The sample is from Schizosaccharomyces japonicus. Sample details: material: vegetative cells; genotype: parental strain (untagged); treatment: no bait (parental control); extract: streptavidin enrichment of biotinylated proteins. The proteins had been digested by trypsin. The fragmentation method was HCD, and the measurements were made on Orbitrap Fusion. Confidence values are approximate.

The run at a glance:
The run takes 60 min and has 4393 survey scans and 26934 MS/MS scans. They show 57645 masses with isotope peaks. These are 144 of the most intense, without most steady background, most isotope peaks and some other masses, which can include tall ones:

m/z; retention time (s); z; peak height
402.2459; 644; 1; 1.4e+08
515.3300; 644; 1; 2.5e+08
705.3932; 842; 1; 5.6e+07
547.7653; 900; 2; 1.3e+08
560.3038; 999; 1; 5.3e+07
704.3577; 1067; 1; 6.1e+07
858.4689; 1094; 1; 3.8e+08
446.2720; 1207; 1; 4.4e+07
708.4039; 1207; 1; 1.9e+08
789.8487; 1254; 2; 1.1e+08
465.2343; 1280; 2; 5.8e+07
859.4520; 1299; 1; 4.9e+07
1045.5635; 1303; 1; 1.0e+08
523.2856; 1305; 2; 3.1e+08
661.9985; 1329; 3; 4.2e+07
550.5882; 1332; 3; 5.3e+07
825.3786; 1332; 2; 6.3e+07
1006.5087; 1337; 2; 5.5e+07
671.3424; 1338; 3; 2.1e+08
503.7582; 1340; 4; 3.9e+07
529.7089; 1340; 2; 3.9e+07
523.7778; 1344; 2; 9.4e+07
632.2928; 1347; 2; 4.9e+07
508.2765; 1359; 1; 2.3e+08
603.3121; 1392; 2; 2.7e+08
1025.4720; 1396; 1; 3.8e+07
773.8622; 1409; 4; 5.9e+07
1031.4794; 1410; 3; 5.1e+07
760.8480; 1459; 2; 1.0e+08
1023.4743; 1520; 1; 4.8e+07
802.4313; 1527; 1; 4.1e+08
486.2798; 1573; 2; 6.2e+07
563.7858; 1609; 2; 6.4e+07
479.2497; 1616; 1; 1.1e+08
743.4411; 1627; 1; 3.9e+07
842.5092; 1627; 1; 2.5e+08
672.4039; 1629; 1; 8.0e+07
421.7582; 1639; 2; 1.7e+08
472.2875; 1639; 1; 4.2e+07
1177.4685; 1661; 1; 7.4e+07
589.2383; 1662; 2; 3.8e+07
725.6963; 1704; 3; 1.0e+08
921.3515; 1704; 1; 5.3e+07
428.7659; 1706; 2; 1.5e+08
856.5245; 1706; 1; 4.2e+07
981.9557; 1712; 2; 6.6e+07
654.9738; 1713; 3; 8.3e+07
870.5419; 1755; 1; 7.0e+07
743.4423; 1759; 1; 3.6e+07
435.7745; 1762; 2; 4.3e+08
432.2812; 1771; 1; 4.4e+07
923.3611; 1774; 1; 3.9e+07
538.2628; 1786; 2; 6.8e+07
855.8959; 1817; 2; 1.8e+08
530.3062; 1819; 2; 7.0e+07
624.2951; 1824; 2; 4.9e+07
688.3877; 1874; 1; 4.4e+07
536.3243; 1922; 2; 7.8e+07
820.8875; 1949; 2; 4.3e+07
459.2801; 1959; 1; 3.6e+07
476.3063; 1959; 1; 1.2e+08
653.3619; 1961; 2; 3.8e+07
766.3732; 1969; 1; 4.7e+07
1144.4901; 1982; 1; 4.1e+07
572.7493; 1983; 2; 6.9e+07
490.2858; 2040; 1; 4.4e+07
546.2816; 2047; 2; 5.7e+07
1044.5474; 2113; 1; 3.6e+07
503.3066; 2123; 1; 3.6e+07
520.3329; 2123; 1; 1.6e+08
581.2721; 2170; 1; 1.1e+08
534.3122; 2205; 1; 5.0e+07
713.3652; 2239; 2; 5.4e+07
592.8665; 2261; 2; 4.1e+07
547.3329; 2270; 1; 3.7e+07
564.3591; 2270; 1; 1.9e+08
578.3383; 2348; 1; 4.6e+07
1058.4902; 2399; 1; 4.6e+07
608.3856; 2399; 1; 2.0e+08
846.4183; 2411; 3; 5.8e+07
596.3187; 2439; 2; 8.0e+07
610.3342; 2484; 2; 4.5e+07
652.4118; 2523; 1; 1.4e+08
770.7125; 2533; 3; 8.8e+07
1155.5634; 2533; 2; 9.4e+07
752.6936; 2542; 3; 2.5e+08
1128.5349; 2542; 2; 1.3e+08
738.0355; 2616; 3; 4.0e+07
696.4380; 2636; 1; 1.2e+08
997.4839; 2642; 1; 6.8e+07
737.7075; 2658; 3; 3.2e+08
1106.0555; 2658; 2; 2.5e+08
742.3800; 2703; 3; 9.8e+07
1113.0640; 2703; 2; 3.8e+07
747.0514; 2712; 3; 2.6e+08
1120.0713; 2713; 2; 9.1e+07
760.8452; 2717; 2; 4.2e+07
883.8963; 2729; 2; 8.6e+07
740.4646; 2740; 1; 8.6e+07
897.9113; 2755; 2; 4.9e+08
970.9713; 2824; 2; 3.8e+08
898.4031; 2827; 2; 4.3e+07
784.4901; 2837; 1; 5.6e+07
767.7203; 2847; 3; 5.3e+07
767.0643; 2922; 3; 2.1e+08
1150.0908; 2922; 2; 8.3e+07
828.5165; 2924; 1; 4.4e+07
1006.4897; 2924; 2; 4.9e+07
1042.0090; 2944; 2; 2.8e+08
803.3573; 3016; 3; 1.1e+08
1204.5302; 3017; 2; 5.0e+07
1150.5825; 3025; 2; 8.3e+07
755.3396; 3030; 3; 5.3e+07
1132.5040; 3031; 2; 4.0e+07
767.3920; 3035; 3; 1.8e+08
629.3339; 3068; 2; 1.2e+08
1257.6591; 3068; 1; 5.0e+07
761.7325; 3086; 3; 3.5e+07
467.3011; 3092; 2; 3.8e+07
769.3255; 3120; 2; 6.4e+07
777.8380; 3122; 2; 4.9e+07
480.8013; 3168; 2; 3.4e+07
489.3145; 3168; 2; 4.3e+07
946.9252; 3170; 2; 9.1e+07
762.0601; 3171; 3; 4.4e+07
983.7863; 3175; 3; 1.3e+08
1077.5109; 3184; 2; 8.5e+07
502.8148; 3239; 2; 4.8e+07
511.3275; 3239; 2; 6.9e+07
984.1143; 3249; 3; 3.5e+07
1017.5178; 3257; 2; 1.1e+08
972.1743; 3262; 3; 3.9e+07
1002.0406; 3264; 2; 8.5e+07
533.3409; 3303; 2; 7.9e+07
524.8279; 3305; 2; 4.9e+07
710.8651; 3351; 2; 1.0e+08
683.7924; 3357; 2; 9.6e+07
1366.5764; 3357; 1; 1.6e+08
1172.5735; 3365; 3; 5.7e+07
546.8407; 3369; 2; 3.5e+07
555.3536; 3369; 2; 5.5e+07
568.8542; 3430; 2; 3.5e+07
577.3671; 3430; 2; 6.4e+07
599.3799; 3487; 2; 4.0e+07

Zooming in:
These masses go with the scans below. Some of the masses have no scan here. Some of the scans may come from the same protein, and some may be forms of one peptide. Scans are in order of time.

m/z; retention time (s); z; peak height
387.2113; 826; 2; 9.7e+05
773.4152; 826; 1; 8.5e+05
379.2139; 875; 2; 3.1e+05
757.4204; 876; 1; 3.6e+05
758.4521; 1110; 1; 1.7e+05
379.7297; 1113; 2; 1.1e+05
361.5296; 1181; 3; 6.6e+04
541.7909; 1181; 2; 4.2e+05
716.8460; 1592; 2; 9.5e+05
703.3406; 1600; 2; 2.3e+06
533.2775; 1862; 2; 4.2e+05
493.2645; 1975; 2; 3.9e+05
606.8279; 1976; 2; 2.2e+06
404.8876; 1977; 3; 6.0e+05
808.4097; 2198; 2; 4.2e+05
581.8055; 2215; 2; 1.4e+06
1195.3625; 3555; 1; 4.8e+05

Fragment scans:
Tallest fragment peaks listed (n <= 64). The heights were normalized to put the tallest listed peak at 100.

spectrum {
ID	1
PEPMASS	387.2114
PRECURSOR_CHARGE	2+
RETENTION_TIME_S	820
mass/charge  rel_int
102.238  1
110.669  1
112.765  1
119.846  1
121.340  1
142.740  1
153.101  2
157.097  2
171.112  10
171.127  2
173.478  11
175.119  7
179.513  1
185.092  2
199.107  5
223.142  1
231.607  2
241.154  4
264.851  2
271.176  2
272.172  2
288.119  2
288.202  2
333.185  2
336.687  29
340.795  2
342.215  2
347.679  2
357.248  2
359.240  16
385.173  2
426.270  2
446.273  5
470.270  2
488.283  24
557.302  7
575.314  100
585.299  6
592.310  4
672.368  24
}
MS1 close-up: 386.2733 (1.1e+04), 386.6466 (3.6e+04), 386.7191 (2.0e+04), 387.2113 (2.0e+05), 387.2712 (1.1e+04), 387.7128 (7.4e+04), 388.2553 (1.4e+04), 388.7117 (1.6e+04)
Possible peptides: {"TPSEAIR": "99%"}
Protein: 40S ribosomal protein S11 (rps11b, B6JUX0)
Ions assigned:
m/z 157.10: int(PS-CO)
m/z 171.11: a2
m/z 175.12: y1
m/z 185.09: int(PS)
m/z 199.11: b2
m/z 271.18: y2-NH3
m/z 288.12: int(SEA)
m/z 288.20: y2
m/z 336.69: y6^2
m/z 342.22: y3-NH3
m/z 359.24: y3
m/z 385.17: int(PSEA)
m/z 470.27: y4-H2O
m/z 488.28: y4
m/z 557.30: y5-H2O
m/z 575.31: y5
m/z 672.37: y6

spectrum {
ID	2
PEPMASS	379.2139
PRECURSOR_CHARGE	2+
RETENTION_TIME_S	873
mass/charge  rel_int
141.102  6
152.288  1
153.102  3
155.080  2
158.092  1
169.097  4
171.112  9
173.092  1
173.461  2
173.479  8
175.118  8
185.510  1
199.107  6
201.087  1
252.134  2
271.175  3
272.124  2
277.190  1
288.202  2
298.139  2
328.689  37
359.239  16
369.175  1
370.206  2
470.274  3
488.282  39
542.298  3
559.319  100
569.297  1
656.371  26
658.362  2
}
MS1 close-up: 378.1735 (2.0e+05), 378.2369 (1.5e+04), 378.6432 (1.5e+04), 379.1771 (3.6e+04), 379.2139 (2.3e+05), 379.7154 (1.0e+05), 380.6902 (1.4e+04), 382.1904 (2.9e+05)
Possible peptides: {"TPAEAIR": "99%"}
Protein: a variant or close relative of 40S ribosomal protein S11 (rps11b, B6JUX0)
Ions assigned:
m/z 141.10: int(PA-CO)
m/z 158.09: y1-NH3
m/z 169.10: int(PA)
m/z 171.11: a2
m/z 173.09: int(AE-CO)
m/z 175.12: y1
m/z 199.11: b2
m/z 201.09: int(AE)
m/z 252.13: b3-H2O
m/z 271.18: y2-NH3
m/z 272.12: int(AEA)
m/z 288.20: y2
m/z 298.14: int(PAE)
m/z 328.69: y6^2
m/z 359.24: y3
m/z 369.18: int(PAEA)
m/z 370.21: precursor-H2O^2
m/z 470.27: y4-H2O
m/z 488.28: y4
m/z 542.30: y5-NH3
m/z 559.32: y5
m/z 656.37: y6

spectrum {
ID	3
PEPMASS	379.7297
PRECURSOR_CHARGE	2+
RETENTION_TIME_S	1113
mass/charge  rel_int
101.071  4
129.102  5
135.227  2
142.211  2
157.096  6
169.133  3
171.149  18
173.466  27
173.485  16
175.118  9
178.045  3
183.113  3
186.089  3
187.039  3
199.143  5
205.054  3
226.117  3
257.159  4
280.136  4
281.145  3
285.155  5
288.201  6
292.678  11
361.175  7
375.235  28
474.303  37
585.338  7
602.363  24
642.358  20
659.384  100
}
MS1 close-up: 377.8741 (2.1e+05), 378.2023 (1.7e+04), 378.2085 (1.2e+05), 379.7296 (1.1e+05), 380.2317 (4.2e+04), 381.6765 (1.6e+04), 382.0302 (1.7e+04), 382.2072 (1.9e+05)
Possible peptides: {"VGQVSIR": "99%"}
Protein: 40S ribosomal protein S11 (rps11b, B6JUX0)
Ions assigned:
m/z 101.07: imm. Q
m/z 129.10: a2
m/z 157.10: b2
m/z 175.12: y1
m/z 186.09: int(GQ)
m/z 257.16: a3
m/z 285.16: b3
m/z 288.20: y2
m/z 292.68: y5-H2O^2
m/z 375.24: y3
m/z 474.30: y4
m/z 585.34: y5-NH3
m/z 602.36: y5
m/z 642.36: y6-NH3
m/z 659.38: y6

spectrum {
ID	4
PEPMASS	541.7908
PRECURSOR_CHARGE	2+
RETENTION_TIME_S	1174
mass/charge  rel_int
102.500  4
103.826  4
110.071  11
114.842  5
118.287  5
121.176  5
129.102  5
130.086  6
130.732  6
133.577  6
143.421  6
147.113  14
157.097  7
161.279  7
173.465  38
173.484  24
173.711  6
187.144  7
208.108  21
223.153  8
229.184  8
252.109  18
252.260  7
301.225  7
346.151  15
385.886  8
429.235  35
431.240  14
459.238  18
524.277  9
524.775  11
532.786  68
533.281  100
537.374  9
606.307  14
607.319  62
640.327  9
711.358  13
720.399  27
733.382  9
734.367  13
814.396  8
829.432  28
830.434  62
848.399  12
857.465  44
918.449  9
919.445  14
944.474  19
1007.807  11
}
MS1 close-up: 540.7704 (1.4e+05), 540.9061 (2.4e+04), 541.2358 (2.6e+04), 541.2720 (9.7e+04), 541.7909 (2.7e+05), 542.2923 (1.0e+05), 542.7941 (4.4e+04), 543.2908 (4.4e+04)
Possible peptides: {"QPHIFQNAK": "98%"}
Protein: 40S ribosomal protein S11 (rps11b, B6JUX0)
Ions assigned:
m/z 110.07: imm. H
m/z 129.10: y1-H2O
m/z 130.09: y1-NH3
m/z 147.11: y1
m/z 208.11: b2-H2O
m/z 346.15: b3-NH3
m/z 429.24: y7^2
m/z 459.24: b4-NH3
m/z 532.79: precursor-H2O^2
m/z 533.28: precursor-NH3^2
m/z 606.31: b5-NH3
m/z 607.32: y5
m/z 720.40: y6
m/z 733.38: b6-H2O
m/z 734.37: b6-NH3
m/z 848.40: b7-NH3
m/z 857.47: y7
m/z 918.45: b8-H2O
m/z 919.45: b8-NH3

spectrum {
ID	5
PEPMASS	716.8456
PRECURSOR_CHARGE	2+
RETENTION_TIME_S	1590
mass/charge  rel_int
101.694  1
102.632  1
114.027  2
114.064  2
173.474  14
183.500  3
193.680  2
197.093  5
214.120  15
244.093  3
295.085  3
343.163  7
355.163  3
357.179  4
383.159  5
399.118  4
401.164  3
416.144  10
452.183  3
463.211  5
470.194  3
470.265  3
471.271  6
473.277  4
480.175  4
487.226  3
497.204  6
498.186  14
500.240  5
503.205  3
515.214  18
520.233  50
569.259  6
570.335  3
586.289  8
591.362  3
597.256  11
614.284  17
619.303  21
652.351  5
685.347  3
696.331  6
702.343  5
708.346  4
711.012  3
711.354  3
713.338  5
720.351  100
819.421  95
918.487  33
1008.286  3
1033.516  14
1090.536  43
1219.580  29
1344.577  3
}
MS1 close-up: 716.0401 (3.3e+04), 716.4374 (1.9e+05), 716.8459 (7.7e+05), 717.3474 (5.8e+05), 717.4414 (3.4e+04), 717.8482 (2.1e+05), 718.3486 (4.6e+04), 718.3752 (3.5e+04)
Possible peptides: {"VNEGDVVTVGQC(cam)R": "98%"}
Protein: a variant or close relative of 40S ribosomal protein S11 (rps11b, B6JUX0)
Ions assigned:
m/z 197.09: b2-NH3
m/z 214.12: b2
m/z 244.09: int(NE)
m/z 343.16: b3
m/z 383.16: b4-NH3
m/z 416.14: int(NEGD)
m/z 463.21: y3
m/z 497.20: b5-H2O
m/z 498.19: b5-NH3
m/z 503.21: y4-NH3
m/z 515.21: b5
m/z 520.23: y4
m/z 586.29: a6
m/z 597.26: b6-NH3
m/z 614.28: b6
m/z 619.30: y5
m/z 696.33: b7-NH3
m/z 702.34: y6-H2O
m/z 720.35: y6
m/z 819.42: y7
m/z 918.49: y8
m/z 1033.52: y9
m/z 1090.54: y10
m/z 1219.58: y11

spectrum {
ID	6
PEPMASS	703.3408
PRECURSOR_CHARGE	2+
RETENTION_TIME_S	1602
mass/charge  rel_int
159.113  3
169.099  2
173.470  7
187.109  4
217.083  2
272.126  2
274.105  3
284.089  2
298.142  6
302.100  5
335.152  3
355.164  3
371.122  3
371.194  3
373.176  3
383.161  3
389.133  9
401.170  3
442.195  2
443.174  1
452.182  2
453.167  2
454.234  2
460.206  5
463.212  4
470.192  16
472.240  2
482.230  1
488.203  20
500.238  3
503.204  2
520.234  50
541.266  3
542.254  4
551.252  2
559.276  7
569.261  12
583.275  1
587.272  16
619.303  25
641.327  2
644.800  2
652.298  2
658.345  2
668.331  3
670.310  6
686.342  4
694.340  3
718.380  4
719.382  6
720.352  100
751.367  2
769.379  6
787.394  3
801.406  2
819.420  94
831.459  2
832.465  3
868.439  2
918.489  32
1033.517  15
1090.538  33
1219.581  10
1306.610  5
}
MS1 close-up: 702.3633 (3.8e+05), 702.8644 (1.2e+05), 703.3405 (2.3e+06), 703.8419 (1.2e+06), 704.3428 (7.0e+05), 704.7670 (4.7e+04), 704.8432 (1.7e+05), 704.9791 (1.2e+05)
Possible peptides: {"VSEGDVVTVGQC(cam)R": "99%"}
Protein: 40S ribosomal protein S11 (rps11b, B6JUX0)
Ions assigned:
m/z 159.11: a2
m/z 169.10: b2-H2O
m/z 187.11: b2
m/z 217.08: int(SE)
m/z 272.13: int(GDV)
m/z 274.11: int(SEG)
m/z 284.09: int(EGD-H2O)
m/z 298.14: b3-H2O
m/z 302.10: int(EGD)
m/z 335.15: y2
m/z 355.16: b4-H2O
m/z 371.19: int(GDVV)
m/z 373.18: b4
m/z 389.13: int(SEGD)
m/z 401.17: int(EGDV)
m/z 460.21: a5
m/z 463.21: y3
m/z 470.19: b5-H2O
m/z 488.20: b5
m/z 503.20: y4-NH3
m/z 520.23: y4
m/z 559.28: a6
m/z 569.26: b6-H2O
m/z 587.27: b6
m/z 619.30: y5
m/z 644.80: y12-H2O^2
m/z 658.35: a7
m/z 668.33: b7-H2O
m/z 686.34: b7
m/z 694.34: precursor-H2O^2
m/z 720.35: y6
m/z 769.38: b8-H2O
m/z 787.39: b8
m/z 801.41: y7-H2O
m/z 819.42: y7
m/z 918.49: y8
m/z 1033.52: y9
m/z 1090.54: y10
m/z 1219.58: y11
m/z 1306.61: y12

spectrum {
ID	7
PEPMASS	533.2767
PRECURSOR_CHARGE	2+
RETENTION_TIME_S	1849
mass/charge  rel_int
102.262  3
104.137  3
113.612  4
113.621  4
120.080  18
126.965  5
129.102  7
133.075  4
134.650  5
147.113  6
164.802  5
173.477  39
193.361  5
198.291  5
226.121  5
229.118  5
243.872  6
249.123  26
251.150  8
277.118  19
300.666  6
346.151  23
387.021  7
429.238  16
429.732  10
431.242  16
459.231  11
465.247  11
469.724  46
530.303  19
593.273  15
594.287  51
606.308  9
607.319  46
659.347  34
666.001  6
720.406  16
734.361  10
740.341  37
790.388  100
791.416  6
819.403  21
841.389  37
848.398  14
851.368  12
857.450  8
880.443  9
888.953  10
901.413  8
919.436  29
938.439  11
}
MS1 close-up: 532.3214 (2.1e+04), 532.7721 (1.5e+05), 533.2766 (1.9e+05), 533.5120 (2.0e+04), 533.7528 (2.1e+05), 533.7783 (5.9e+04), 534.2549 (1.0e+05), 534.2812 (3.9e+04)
Against scan 4, the neutral mass is about 17.03 Da lighter. Recurring here: scan 4's y1, y5, y6, y7 and y7^2.
Possible peptides: {"(pyro)-QPHIFQNAK": "99%"}
Protein: 40S ribosomal protein S11 (rps11b, B6JUX0)
Ions assigned:
m/z 120.08: imm. F
m/z 129.10: y1-H2O
m/z 147.11: y1
m/z 346.15: b3
m/z 429.24: y7^2
m/z 431.24: a4
m/z 459.23: b4
m/z 606.31: b5
m/z 607.32: y5
m/z 720.41: y6
m/z 734.36: b6
m/z 848.40: b7
m/z 857.45: y7
m/z 919.44: b8

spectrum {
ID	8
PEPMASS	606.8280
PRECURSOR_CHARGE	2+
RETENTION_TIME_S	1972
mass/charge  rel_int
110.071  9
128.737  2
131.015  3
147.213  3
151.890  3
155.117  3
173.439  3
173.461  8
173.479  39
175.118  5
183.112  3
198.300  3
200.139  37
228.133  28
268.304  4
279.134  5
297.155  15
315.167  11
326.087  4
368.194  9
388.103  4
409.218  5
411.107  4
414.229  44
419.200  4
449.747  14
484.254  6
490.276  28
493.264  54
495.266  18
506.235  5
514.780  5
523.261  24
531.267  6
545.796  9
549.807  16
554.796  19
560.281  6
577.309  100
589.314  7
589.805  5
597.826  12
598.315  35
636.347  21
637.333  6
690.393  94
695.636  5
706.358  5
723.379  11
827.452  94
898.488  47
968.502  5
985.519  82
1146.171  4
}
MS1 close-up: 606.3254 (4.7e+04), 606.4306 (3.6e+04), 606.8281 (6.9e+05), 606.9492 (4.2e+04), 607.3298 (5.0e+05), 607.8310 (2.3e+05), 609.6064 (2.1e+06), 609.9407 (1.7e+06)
Possible peptides: {"NLSAHLSPAFR": "99%"}
Protein: 40S ribosomal protein S11 (rps11b, B6JUX0)
Ions assigned:
m/z 110.07: imm. H
m/z 175.12: y1
m/z 200.14: a2
m/z 228.13: b2
m/z 297.16: b3-H2O
m/z 315.17: b3
m/z 368.19: b4-H2O
m/z 409.22: int(LSAH)
m/z 414.23: y7^2
m/z 449.75: y8^2
m/z 484.25: y9-H2O^2
m/z 490.28: y4
m/z 493.26: y9^2
m/z 495.27: a5
m/z 506.24: b5-NH3
m/z 523.26: b5
m/z 549.81: y10^2
m/z 560.28: y5-NH3
m/z 577.31: y5
m/z 597.83: precursor-H2O^2
m/z 598.32: precursor-NH3^2
m/z 636.35: b6
m/z 690.39: y6
m/z 706.36: b7-NH3
m/z 723.38: b7
m/z 827.45: y7
m/z 898.49: y8
m/z 968.50: y9-NH3
m/z 985.52: y9

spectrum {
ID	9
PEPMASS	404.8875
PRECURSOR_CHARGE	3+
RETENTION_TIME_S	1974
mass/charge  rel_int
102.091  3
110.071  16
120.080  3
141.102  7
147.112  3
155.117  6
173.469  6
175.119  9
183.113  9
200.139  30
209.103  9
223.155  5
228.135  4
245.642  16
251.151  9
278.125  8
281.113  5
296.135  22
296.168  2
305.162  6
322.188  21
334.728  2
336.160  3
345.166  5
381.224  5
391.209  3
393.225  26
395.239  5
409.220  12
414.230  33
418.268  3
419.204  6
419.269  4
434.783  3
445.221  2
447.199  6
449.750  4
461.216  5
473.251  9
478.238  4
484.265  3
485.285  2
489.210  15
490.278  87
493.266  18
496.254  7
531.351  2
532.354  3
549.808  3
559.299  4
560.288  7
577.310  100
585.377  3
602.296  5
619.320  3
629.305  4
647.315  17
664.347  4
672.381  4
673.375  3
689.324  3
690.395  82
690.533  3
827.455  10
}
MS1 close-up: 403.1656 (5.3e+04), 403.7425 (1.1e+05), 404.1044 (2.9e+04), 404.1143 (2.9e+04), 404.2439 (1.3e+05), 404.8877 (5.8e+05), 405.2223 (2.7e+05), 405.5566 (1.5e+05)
Same neutral mass as scan 8, in a different charge state and at about the same time. Recurring here: scan 8's y4, y5, y6, y7, y7^2, y8^2, y9^2 and y10^2.
Possible peptides: {"NLSAHLSPAFR": "99%"}
Protein: 40S ribosomal protein S11 (rps11b, B6JUX0)
Ions assigned:
m/z 110.07: imm. H
m/z 120.08: imm. F
m/z 175.12: y1
m/z 200.14: a2
m/z 209.10: int(AH)
m/z 223.16: int(HL-CO)
m/z 228.14: b2
m/z 245.64: y4^2
m/z 251.15: int(HL)
m/z 278.13: int(SAH-H2O)
m/z 296.14: int(SAH)
m/z 305.16: y2-NH3
m/z 322.19: y2
m/z 393.23: y3
m/z 409.22: int(LSAH)
m/z 414.23: y7^2
m/z 449.75: y8^2
m/z 473.25: y4-NH3
m/z 484.27: y9-H2O^2
m/z 490.28: y4
m/z 493.27: y9^2
m/z 549.81: y10^2
m/z 559.30: y5-H2O
m/z 560.29: y5-NH3
m/z 577.31: y5
m/z 619.32: b6-NH3
m/z 672.38: y6-H2O
m/z 673.38: y6-NH3
m/z 690.40: y6
m/z 827.46: y7

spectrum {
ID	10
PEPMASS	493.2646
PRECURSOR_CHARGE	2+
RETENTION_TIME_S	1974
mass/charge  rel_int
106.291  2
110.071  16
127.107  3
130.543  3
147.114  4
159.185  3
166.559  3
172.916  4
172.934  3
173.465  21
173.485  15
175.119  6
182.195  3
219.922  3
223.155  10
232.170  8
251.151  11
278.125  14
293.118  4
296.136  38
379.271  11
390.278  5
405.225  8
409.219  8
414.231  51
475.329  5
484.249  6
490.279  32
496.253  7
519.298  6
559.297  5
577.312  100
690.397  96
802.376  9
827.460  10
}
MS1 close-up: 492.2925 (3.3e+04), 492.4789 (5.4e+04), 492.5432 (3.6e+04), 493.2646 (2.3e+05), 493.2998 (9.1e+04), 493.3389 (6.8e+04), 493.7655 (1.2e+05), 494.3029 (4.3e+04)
Relative to scan 9, this peptide measures about 227.13 Da lighter. Shared peaks include that scan's y1, y4, y5, y6, y7 and y7^2.
Possible peptides: {"SAHLSPAFR": "99%"}
Protein: 40S ribosomal protein S11 (rps11b, B6JUX0)
Ions assigned:
m/z 110.07: imm. H
m/z 175.12: y1
m/z 223.16: int(HL-CO)
m/z 251.15: int(HL)
m/z 278.13: b3-H2O
m/z 296.14: b3
m/z 405.23: y7-H2O^2
m/z 409.22: b4
m/z 414.23: y7^2
m/z 490.28: y4
m/z 496.25: b5
m/z 559.30: y5-H2O
m/z 577.31: y5
m/z 690.40: y6
m/z 827.46: y7

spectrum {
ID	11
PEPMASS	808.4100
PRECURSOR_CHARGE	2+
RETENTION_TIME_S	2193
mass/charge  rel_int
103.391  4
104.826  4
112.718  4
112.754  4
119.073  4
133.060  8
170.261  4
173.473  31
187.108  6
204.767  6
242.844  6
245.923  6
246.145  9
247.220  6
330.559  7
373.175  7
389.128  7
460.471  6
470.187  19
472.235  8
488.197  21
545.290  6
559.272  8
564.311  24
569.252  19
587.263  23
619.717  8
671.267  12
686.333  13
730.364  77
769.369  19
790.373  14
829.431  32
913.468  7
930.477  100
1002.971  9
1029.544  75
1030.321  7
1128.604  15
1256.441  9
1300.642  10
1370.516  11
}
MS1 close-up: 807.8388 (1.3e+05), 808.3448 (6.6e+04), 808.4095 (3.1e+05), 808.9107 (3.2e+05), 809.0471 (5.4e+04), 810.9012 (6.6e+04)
Relative to scan 6, the neutral mass is about 210.14 Da heavier. Shared peaks include scan 6's b2, b4, b5, b6 and b7. Moved by the same mass: scan 6's y2 to 545.29 (y4 here), y4 to 730.36 (y6 here), y5 to 829.43 (y7 here), y6 to 930.48 (y8 here), y7 to 1029.54 (y9 here).
Possible peptides: {"VSEGDVVTVGQC(cam)RPL": "99%"}
Protein: 40S ribosomal protein S11 (rps11b, B6JUX0)
Ions assigned:
m/z 187.11: b2
m/z 373.18: b4
m/z 389.13: int(SEGD)
m/z 470.19: b5-H2O
m/z 488.20: b5
m/z 545.29: y4
m/z 559.27: a6
m/z 569.25: b6-H2O
m/z 587.26: b6
m/z 686.33: b7
m/z 730.36: y6
m/z 769.37: b8-H2O
m/z 829.43: y7
m/z 913.47: y8-NH3
m/z 930.48: y8
m/z 1029.54: y9
m/z 1128.60: y10
m/z 1300.64: y12

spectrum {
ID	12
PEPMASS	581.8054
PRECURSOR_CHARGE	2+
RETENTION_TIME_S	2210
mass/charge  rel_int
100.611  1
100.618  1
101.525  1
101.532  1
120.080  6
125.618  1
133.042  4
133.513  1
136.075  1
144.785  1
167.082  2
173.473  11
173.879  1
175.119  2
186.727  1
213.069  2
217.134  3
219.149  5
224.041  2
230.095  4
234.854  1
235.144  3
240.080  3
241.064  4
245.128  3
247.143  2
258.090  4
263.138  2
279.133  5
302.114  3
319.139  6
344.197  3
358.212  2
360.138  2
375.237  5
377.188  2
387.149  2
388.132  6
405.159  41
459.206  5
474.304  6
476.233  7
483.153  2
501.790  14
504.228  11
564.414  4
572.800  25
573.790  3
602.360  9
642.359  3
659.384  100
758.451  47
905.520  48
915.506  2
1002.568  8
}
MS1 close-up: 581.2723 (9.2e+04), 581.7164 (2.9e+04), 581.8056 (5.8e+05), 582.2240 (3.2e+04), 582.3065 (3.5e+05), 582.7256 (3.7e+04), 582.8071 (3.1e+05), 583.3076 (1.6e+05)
Against scan 3, the neutral mass is about 404.15 Da heavier. Recurring here: scan 3's y1, y3, y4, y5 and y6.
Possible peptides: {"C(cam)PFVGQVSIR": "99%"}
Protein: 40S ribosomal protein S11 (rps11b, B6JUX0)
Ions assigned:
m/z 120.08: imm. F
m/z 133.04: a1
m/z 175.12: y1
m/z 217.13: int(PF-CO)
m/z 219.15: int(FV-CO)
m/z 230.10: a2
m/z 240.08: b2-H2O
m/z 245.13: int(PF)
m/z 247.14: int(FV)
m/z 258.09: b2
m/z 344.20: int(PFV)
m/z 358.21: y3-NH3
m/z 375.24: y3
m/z 387.15: b3-H2O
m/z 405.16: b3
m/z 474.30: y4
m/z 476.23: a4
m/z 501.79: y9^2
m/z 504.23: b4
m/z 572.80: precursor-H2O^2
m/z 602.36: y5
m/z 642.36: y6-NH3
m/z 659.38: y6
m/z 758.45: y7
m/z 905.52: y8
m/z 1002.57: y9

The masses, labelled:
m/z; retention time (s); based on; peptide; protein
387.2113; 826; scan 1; TPSEAIR; rps11b
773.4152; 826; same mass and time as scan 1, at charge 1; TPSEAIR; rps11b
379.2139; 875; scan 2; TPAEAIR; a variant or close relative of rps11b
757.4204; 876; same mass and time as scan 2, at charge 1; TPAEAIR; a variant or close relative of rps11b
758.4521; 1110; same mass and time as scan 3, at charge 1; VGQVSIR; rps11b
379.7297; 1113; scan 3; VGQVSIR; rps11b
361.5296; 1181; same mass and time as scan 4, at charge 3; QPHIFQNAK; rps11b
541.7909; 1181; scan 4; QPHIFQNAK; rps11b
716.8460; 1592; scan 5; VNEGDVVTVGQC(cam)R; a variant or close relative of rps11b
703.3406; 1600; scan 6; VSEGDVVTVGQC(cam)R; rps11b
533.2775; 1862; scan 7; (pyro)-QPHIFQNAK; rps11b
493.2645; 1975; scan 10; SAHLSPAFR; rps11b
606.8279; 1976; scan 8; NLSAHLSPAFR; rps11b
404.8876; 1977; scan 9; NLSAHLSPAFR; rps11b
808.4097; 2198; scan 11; VSEGDVVTVGQC(cam)RPL; rps11b
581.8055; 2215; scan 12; C(cam)PFVGQVSIR; rps11b
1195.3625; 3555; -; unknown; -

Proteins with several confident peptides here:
- Scans 1, 2, 3, 4, 5, 6, 7, 8, 9, 10, 11 and 12: 10 peptides of 40S ribosomal protein S11 (rps11b, B6JUX0) or of its close relatives.